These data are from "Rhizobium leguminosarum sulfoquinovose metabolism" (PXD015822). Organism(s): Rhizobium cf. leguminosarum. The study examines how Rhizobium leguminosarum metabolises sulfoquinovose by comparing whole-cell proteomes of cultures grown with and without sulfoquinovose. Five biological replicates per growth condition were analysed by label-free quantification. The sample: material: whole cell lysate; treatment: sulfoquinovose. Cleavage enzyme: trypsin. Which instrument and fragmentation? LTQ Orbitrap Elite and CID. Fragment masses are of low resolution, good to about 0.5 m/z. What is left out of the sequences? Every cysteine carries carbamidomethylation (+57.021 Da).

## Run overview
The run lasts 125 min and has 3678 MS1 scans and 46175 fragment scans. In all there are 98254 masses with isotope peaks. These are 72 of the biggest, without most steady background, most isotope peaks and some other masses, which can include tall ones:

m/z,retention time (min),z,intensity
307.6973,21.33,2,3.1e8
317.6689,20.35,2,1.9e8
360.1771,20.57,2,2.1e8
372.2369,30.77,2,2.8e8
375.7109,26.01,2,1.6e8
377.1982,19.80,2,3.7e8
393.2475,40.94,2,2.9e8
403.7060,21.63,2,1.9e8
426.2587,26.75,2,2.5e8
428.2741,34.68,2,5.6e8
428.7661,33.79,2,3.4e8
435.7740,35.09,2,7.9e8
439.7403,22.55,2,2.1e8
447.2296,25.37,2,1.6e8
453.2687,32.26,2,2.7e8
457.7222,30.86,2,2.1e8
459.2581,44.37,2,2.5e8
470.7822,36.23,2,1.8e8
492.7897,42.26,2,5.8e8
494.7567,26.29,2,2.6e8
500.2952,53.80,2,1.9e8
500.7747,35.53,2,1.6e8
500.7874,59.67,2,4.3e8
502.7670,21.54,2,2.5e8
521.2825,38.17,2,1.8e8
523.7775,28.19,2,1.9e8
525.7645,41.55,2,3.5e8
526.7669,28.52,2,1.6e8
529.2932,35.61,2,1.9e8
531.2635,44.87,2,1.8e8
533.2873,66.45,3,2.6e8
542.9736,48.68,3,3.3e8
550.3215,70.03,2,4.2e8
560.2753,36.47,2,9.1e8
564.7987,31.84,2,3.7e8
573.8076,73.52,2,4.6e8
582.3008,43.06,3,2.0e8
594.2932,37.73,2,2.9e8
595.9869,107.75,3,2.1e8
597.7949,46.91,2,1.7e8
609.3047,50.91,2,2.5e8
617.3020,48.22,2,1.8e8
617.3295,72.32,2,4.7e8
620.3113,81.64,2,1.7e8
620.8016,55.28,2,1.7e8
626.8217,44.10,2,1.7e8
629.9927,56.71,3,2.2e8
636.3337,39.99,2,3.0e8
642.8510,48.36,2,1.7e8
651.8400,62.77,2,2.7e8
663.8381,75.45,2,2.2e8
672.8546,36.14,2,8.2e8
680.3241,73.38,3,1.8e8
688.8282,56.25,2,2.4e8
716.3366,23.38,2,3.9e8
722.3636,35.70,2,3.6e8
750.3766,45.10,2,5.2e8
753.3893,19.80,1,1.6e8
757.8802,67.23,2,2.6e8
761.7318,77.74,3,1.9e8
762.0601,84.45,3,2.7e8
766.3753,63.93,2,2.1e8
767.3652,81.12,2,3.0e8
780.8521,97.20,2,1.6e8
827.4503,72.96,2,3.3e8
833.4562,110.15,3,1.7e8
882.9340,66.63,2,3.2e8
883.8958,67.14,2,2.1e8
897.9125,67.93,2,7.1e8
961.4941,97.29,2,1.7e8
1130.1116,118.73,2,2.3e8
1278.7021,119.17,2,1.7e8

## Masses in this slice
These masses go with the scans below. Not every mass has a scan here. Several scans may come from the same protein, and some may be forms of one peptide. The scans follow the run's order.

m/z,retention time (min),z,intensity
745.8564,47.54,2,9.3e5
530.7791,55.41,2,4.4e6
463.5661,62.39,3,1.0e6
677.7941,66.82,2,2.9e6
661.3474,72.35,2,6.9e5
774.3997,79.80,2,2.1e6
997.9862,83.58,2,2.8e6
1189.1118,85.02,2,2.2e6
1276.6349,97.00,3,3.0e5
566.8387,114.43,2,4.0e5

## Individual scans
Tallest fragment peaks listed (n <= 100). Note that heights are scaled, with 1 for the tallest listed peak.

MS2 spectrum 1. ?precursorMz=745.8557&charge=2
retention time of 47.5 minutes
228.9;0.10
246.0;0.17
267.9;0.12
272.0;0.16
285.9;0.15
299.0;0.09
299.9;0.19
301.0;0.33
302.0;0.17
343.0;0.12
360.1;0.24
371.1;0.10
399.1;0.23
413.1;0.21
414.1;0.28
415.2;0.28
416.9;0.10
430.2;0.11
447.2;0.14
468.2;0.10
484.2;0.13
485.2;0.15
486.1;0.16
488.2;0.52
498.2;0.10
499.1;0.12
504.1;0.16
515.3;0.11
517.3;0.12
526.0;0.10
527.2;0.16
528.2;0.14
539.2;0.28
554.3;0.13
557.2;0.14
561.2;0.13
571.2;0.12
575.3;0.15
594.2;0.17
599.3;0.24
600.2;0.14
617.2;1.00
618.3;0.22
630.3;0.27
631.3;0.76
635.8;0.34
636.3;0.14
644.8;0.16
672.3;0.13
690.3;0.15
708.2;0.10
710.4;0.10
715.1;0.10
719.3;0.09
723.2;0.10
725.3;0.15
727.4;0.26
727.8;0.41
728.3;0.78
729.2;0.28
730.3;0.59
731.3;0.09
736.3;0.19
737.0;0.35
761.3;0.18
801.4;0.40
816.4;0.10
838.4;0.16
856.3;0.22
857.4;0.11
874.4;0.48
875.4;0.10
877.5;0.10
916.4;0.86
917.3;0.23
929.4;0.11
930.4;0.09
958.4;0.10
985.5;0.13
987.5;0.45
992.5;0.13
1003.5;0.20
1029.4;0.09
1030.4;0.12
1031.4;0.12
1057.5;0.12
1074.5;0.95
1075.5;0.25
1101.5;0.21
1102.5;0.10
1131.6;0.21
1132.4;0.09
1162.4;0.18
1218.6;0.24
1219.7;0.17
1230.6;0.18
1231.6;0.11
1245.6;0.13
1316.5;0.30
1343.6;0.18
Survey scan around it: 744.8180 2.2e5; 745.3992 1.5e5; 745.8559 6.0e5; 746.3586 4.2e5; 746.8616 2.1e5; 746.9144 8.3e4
Assigned peaks:
mz,ion
617.2,y5
1074.5,y10
916.4,y8
730.3,y6
488.2,y4
874.4,b9
987.5,y9
801.4,y7
737.0,precursor-H2O²⁺
1316.5,b13
1075.5,y10 iso1
599.3,y5-H2O
360.1,y3
917.3,y8 iso1
399.1,b4-H2O
618.3,y5 iso1
856.3,b9-H2O
1131.6,b11
1003.5,b10
761.3,b8
246.0,y2
644.8,y12²⁺
486.1,b5-H2O
504.1,b5
690.3,b7
575.3,b6
557.2,b6-H2O
1245.6,b12
985.5,b10-H2O
672.3,b7-H2O
1057.5,y10-NH3
857.4,b9-H2O iso1
875.4,b9 iso1
1132.4,b11 iso1
731.3,y6 iso1
First choice: DSTLSADALEQNAR - 99%
Source protein: DNA translocase FtsK (ELI03_20995, A0A4Q8Y3J9, Rhizobium leguminosarum)

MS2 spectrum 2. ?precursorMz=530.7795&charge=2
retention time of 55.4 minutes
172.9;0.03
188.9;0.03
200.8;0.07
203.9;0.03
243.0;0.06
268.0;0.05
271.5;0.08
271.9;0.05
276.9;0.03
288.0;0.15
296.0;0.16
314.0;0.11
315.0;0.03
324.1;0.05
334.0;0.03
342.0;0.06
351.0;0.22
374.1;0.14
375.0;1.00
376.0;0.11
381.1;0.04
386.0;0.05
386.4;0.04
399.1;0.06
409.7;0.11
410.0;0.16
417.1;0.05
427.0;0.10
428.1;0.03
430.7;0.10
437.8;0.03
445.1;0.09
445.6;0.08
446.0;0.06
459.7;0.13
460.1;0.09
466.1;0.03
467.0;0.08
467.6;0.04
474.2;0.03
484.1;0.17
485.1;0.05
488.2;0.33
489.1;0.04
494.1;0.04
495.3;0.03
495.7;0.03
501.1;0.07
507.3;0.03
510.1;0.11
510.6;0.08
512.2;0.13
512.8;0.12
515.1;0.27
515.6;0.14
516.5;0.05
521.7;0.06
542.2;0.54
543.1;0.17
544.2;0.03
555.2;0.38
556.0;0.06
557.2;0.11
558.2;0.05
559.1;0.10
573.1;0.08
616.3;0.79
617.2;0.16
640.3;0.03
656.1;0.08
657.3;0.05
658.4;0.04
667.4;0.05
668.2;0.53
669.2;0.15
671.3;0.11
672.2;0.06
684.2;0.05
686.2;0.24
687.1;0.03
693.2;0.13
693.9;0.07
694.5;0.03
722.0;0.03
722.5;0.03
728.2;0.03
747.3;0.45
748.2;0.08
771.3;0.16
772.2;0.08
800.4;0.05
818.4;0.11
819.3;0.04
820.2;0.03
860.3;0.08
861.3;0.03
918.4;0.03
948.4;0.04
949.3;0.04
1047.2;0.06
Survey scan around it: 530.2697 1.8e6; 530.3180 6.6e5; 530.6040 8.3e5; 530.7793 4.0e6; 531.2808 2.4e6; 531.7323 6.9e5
Assigned peaks:
mz,ion
375.0,y3
616.3,y6
542.2,y5-NH3
668.2,b7-H2O
747.3,y7
555.2,b6-H2O
488.2,y4
686.2,b7
484.1,b5-H2O
543.1,y5-NH3 iso1
296.0,b3-H2O
617.2,y6 iso1
669.2,b7-H2O iso1
374.1,y7²⁺
314.0,b3
376.0,y3 iso1
559.1,y5
427.0,b4-H2O
430.7,y8²⁺
445.1,b4
860.3,y8
748.2,y7 iso1
556.0,b6-H2O iso1
485.1,b5-H2O iso1
417.1,a4
489.1,y4 iso1
428.1,b4-H2O iso1
172.9,a2
687.1,b7 iso1
861.3,y8 iso1
First choice: EAIMGAIPMK - 99%
Source protein: 3-oxoacyl-[acyl-carrier-protein] reductase (fabG, A0A7Y2R2H4, Rhizobium laguerreae)

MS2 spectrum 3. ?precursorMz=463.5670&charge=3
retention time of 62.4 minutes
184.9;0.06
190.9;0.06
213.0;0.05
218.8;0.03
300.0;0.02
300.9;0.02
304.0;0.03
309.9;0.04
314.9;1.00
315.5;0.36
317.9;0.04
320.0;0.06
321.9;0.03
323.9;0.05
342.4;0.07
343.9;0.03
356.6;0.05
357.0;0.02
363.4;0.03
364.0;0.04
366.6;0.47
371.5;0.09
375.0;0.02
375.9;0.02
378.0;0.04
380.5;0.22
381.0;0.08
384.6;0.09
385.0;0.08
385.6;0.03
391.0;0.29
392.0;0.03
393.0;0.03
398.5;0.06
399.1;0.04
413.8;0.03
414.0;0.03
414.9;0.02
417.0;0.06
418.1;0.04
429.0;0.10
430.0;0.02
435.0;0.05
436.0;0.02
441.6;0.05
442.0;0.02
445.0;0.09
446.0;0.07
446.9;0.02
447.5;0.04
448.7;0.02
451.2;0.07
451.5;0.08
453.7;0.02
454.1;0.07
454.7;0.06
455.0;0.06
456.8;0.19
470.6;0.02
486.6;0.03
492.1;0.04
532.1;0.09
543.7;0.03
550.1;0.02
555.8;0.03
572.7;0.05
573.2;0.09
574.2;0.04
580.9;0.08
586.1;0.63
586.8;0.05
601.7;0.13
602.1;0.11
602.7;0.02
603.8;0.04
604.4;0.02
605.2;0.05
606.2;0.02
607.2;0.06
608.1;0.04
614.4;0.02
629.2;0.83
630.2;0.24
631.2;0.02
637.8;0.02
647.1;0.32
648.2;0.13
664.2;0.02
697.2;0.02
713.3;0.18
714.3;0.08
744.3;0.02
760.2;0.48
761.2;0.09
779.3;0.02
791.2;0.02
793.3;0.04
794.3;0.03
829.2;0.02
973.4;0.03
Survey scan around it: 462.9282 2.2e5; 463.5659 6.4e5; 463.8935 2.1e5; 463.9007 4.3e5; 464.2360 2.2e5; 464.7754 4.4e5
Assigned peaks:
mz,ion
314.9,b5²⁺
629.2,b5
760.2,y6
647.1,y5
630.2,b5 iso1
380.5,y6²⁺
648.2,y5 iso1
429.0,b7²⁺
532.1,y4
761.2,y6 iso1
371.5,b6²⁺ or y6-H2O²⁺
451.5,y7-H2O²⁺
417.0,y3
304.0,y2
First choice: NQLICIDDLER - 90%
Source protein: KAP NTPase domain-containing protein (ELI19_29280, A0ABD7PH53, Rhizobium leguminosarum)

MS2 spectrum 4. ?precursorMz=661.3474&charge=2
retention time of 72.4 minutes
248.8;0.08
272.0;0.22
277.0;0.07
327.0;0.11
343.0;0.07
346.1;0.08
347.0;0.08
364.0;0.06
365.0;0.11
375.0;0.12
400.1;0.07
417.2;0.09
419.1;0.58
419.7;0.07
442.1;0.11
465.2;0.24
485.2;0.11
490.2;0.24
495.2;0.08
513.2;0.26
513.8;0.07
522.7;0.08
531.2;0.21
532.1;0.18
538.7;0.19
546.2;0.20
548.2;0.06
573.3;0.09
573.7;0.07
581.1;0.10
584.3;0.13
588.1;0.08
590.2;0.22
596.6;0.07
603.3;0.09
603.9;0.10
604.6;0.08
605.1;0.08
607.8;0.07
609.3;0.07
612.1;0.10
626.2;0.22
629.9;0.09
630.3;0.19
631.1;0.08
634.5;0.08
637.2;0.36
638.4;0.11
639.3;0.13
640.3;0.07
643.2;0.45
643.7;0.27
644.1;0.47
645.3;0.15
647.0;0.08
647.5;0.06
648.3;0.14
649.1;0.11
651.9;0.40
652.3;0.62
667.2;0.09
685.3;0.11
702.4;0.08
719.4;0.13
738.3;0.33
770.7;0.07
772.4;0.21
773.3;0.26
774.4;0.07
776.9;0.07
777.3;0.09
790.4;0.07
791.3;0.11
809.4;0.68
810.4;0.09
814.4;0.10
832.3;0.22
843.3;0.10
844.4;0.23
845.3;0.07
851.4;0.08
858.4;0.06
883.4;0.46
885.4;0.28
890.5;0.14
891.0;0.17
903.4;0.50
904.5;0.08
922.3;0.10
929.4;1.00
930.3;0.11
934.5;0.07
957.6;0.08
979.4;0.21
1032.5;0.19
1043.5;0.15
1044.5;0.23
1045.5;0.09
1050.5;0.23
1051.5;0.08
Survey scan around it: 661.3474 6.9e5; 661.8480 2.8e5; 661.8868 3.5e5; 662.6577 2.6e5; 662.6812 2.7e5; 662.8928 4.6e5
Assigned peaks:
mz,ion
809.4,y7
652.3,precursor-H2O²⁺
419.1,y3
903.4,b10
637.2,y5
738.3,y6
885.4,b10-H2O
513.2,b6
490.2,y4
1050.5,b11
590.2,y11²⁺
272.0,y2
832.3,b9
979.4,y9
584.3,b7
685.3,b8
791.3,y7-H2O
922.3,y8
814.4,b9-H2O
667.2,b8-H2O
810.4,y7 iso1
495.2,b6-H2O
1051.5,b11 iso1
343.0,b4
400.1,b5
First choice: AAAEGIATFAFPR - 99%
Source protein: Phosphoribosylglycinamide formyltransferase (purN, A0A179B940, Rhizobium leguminosarum)

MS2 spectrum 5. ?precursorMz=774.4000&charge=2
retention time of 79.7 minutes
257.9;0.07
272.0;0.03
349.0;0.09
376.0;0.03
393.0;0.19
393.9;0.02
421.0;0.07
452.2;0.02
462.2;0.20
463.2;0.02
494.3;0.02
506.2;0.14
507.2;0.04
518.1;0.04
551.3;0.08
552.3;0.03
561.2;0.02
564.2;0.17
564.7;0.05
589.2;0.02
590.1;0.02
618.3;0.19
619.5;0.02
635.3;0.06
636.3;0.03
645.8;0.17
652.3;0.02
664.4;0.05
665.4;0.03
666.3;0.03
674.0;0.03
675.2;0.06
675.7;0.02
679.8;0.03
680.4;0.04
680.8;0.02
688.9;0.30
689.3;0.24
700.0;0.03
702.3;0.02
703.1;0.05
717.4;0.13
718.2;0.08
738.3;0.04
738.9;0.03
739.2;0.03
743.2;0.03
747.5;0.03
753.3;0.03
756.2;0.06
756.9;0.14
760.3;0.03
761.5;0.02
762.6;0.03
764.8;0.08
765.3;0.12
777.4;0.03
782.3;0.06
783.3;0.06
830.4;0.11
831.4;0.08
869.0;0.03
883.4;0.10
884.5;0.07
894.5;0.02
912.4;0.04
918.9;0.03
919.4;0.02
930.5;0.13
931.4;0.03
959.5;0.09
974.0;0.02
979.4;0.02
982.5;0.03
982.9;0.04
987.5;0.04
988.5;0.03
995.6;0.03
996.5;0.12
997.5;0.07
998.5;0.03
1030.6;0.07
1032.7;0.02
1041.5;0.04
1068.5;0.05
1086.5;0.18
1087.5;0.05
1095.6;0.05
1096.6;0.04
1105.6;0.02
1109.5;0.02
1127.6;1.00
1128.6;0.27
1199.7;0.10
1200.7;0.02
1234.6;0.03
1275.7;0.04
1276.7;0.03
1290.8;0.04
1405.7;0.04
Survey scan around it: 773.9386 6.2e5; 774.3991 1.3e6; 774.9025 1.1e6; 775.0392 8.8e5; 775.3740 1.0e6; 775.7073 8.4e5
Assigned peaks:
mz,ion
1127.6,y11
1128.6,y11 iso1
462.2,y4
393.0,a4
618.3,y6
1086.5,b11
564.2,y11²⁺
645.8,y12²⁺
717.4,y7
930.5,b9
765.3,precursor-H2O²⁺
830.4,y8
1199.7,b12
959.5,y9
349.0,y3
831.4,b8
1030.6,y10
1087.5,b11 iso1
1068.5,b11-H2O
912.4,b9-H2O
987.5,b10
1405.7,y13
518.1,b5
738.9,y14²⁺
931.4,b9 iso1
988.5,b10 iso1
589.2,b6
463.2,y4 iso1
619.5,y6 iso1
1109.5,y11-H2O
1200.7,b12 iso1
First choice: AADYPAEIVGVISDK - 99%
Source protein: Phosphoribosylglycinamide formyltransferase (purN, A0A179B940, Rhizobium leguminosarum)

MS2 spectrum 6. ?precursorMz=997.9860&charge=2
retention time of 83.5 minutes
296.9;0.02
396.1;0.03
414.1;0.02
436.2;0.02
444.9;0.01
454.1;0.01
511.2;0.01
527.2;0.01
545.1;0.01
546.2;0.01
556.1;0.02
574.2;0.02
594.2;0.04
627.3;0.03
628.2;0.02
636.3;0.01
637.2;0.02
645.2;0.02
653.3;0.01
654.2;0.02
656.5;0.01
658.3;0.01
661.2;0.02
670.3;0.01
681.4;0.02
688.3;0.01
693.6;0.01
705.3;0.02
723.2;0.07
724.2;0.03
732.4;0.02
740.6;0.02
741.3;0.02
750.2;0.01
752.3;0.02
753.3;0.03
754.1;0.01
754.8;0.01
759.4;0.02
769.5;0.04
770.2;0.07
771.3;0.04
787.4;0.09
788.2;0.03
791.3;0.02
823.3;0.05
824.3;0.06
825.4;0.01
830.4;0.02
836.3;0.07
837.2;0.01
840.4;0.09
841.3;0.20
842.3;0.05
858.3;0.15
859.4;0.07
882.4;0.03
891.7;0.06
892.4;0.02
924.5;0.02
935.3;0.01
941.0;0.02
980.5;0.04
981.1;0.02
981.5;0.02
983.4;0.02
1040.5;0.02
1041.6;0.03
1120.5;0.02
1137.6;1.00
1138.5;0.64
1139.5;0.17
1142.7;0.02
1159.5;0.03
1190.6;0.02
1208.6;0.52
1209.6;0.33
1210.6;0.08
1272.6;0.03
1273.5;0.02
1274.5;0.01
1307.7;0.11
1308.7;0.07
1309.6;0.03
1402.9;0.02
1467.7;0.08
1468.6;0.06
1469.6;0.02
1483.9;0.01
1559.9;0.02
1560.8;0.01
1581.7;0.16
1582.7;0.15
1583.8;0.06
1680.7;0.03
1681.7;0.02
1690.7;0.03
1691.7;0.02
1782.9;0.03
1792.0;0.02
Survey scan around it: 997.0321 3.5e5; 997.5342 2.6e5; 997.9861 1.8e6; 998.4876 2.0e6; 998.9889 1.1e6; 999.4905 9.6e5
Assigned peaks:
mz,ion
1137.6,y11
1138.5,y11 iso1
1208.6,y12
1209.6,y12 iso1
841.3,b8-NH3
1581.7,y15
1582.7,y15 iso1
858.3,b8
1307.7,y13
840.4,b8-H2O
787.4,b7
1467.7,y14
836.3,y8
1308.7,y13 iso1
770.2,b7-NH3
723.2,y7
859.4,b8 iso1
1468.6,y14 iso1
842.3,b8-NH3 iso1
594.2,y6
769.5,b7-H2O
771.3,b7-NH3 iso1
1680.7,y16
1159.5,b11
1272.6,b12
1690.7,b16
882.4,y17-H2O²⁺
396.1,b4-H2O
724.2,y7 iso1
1040.5,y10
791.3,y15²⁺
1190.6,y12-H2O
1681.7,y16 iso1
759.4,a7
436.2,y4
1273.5,b12 iso1
1691.7,b16 iso1
837.2,y8 iso1
First choice: NVTVNCVAPGFIESAMTGK - 99%
Source protein: 3-oxoacyl-[acyl-carrier-protein] reductase (fabG, A0A7Y2R2H4, Rhizobium laguerreae)

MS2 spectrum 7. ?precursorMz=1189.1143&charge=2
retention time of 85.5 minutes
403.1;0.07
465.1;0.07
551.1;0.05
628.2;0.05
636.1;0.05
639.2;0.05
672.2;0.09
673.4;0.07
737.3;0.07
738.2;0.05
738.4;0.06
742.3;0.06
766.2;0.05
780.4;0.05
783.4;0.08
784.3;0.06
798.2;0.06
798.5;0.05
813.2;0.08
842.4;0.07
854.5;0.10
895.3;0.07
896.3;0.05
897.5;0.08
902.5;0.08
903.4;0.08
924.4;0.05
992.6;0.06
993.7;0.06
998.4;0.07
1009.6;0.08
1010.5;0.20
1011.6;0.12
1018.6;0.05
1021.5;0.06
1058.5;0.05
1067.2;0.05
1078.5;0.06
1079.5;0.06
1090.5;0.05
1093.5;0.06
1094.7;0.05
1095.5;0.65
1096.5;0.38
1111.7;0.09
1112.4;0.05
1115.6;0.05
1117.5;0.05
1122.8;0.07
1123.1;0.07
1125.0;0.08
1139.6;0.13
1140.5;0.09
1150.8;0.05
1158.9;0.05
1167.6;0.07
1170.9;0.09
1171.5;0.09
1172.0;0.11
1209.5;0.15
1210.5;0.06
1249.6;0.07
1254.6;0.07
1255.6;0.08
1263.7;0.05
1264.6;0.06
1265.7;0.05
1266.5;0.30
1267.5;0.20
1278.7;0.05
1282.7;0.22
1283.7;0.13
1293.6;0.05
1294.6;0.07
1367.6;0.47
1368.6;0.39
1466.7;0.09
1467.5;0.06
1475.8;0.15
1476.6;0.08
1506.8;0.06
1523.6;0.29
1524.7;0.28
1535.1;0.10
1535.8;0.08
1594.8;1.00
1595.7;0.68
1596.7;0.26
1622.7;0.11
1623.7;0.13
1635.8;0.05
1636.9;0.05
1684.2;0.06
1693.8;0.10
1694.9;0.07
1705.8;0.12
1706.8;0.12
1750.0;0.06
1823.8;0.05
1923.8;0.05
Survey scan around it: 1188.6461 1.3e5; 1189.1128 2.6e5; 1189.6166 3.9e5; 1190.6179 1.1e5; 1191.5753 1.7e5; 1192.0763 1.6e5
Assigned peaks:
mz,ion
1095.5,y10
1367.6,y13
1368.6,y13 iso1
1096.5,y10 iso1
1266.5,y12
1523.6,y15
1524.7,y15 iso1
1282.7,b13
1267.5,y12 iso1
1010.5,b10
1209.5,y11
1283.7,b13 iso1
1623.7,y16 iso1
1011.6,b10 iso1
1622.7,y16
854.5,b8
1466.7,y14
1111.7,b11
813.2,y7
998.4,y9
1249.6,y12-NH3
465.1,y4
742.3,y6
993.7,b10-NH3
1264.6,b13-H2O
992.6,b10-H2O
1078.5,y10-NH3
1750.0,b18
1210.5,y11 iso1
924.4,y8-NH3
628.2,y5
1150.8,b12-H2O
1923.8,y19
1636.9,b17 iso1
1635.8,b17
First choice: IINITSIVGVTGNPGQANYCASK - 99%
Source protein: 3-oxoacyl-[acyl-carrier-protein] reductase (fabG, A0A7Y2R2H4, Rhizobium laguerreae)

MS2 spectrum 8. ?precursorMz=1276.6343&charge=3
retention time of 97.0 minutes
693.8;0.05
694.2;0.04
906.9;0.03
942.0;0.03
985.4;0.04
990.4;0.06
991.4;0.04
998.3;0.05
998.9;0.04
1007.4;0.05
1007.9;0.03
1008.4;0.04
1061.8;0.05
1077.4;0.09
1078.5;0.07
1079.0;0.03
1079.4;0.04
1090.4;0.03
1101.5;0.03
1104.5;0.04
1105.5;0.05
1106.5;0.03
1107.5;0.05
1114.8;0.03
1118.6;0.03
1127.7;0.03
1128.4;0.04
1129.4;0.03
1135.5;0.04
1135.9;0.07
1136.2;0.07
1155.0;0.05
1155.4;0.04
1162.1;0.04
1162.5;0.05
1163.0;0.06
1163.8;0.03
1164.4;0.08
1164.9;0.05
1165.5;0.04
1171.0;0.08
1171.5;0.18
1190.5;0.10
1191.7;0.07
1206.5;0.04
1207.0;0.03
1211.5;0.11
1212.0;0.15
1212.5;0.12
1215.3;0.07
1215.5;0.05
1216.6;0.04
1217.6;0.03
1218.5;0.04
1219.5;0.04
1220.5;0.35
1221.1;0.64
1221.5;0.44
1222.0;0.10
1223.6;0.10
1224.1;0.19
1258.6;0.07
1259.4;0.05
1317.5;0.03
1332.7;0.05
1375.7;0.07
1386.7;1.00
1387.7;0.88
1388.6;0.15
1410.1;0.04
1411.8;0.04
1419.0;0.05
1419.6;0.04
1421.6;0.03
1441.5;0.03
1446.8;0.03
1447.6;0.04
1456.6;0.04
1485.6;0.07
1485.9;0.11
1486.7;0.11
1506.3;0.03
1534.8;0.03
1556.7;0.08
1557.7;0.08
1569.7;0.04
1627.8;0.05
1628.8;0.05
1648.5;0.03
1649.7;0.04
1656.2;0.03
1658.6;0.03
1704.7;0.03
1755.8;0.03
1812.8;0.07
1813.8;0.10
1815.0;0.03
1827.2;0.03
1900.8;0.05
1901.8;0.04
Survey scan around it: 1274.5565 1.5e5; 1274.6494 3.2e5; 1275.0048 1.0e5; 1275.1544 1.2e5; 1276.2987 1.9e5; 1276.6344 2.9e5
Assigned peaks:
mz,ion
1386.7,y14
1387.7,y14 iso1
1220.5,b24²⁺
1171.5,b23²⁺
1212.5,y25²⁺
1485.9,y15
1211.5,b24-H2O²⁺
1486.7,y15 iso1
1190.5,y12
1077.4,y11
1556.7,y16
1557.7,y16 iso1
1078.5,y11 iso1
1191.7,y12 iso1
990.4,y10
1007.4,b19²⁺
1628.8,y17 iso1
1215.5,b11
1900.8,b18
1627.8,y17
985.4,b9
1901.8,b18 iso1
1216.6,b11 iso1
991.4,y10 iso1
906.9,y19²⁺
1755.8,y18
1704.7,b16
First choice: IAGCTVHFVTEGMDEGPVIGQAAVPVLSGDTAESLAAR as its M+2 isotope - 70%; IAGCTVHFVTEGMDEGPVIGQ[Deamidated]AAVPVLSGDTAESLAAR as its M+1 isotope - 20%
Deamidation and a 13C precursor both add about 1 Da.
Source protein: Phosphoribosylglycinamide formyltransferase (purN, A0A179B940, Rhizobium leguminosarum)

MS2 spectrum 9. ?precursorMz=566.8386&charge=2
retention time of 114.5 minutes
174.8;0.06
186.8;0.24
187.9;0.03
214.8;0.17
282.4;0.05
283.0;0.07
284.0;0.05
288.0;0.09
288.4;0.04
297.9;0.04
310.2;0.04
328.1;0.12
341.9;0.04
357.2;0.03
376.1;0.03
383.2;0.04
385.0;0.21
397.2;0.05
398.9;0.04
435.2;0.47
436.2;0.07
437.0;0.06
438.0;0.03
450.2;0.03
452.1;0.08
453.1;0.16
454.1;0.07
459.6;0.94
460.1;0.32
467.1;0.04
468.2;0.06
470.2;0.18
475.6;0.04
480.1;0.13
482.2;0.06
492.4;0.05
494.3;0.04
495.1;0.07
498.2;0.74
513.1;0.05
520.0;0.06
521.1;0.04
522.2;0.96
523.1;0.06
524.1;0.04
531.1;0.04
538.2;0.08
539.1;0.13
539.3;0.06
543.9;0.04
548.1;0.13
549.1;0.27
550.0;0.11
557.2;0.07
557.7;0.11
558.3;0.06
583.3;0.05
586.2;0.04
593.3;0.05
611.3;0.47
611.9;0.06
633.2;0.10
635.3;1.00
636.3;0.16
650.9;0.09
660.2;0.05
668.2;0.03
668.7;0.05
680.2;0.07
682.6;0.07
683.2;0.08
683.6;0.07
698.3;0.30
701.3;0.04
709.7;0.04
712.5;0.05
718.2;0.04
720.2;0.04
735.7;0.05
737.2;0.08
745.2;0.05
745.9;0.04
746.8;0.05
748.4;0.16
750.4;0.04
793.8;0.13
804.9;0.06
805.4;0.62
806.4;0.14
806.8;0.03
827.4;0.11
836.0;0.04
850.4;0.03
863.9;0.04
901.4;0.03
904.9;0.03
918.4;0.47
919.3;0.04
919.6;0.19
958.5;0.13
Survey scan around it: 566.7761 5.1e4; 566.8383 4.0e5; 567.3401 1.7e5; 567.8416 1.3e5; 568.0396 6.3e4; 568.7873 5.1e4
Assigned peaks:
mz,ion
635.3,y5
522.2,y4
459.6,y8²⁺
498.2,b5
805.4,y7
918.4,y8
611.3,b6
435.2,y3
698.3,b7
385.0,b4
470.2,a5
748.4,y6
636.3,y5 iso1
806.4,y7 iso1
958.5,b9
480.1,b5-H2O
328.1,b3
557.7,precursor-H2O²⁺
827.4,b8-H2O
288.0,y2
436.2,y3 iso1
523.1,y4 iso1
593.3,b6-H2O
310.2,b3-H2O
919.3,y8 iso1
357.2,a4
First choice: DVLGLISFLR - 99%
Source protein: KAP NTPase domain-containing protein (ELI19_29280, A0ABD7PH53, Rhizobium leguminosarum)

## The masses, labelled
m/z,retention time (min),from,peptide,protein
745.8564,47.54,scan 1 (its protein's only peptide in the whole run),DSTLSADALEQNAR,DNA translocase FtsK (A0A4Q8Y3J9) (rests on one peptide)
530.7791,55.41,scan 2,EAIMGAIPMK,fabG
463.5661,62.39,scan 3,NQLICIDDLER,KAP NTPase domain-containing protein (A0ABD7PH53)
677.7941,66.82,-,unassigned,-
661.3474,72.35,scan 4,AAAEGIATFAFPR,purN
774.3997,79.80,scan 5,AADYPAEIVGVISDK,purN
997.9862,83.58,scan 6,NVTVNCVAPGFIESAMTGK,fabG
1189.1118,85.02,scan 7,IINITSIVGVTGNPGQANYCASK,fabG
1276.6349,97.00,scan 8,IAGCTVHFVTEGMDEGPVIGQAAVPVLSGDTAESLAAR as its M+2 isotope (uncertain),purN
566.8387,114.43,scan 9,DVLGLISFLR,KAP NTPase domain-containing protein (A0ABD7PH53)

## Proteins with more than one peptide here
- Scans 2, 6 and 7: 3 peptides of 3-oxoacyl-[acyl-carrier-protein] reductase (fabG, A0A7Y2R2H4, Rhizobium laguerreae). These scans cover residues 134-156, 174-192 and 199-208 of its 245 residues.
- Scans 3 and 9: 2 peptides of KAP NTPase domain-containing protein (ELI19_29280, A0ABD7PH53, Rhizobium leguminosarum). These scans cover residues 135-145 and 154-163 of its 573 residues.
- Scans 4, 5 and 8: 3 peptides of Phosphoribosylglycinamide formyltransferase (purN, A0A179B940, Rhizobium leguminosarum). These scans cover residues 28-42, 51-63 and 136-173 of its 223 residues.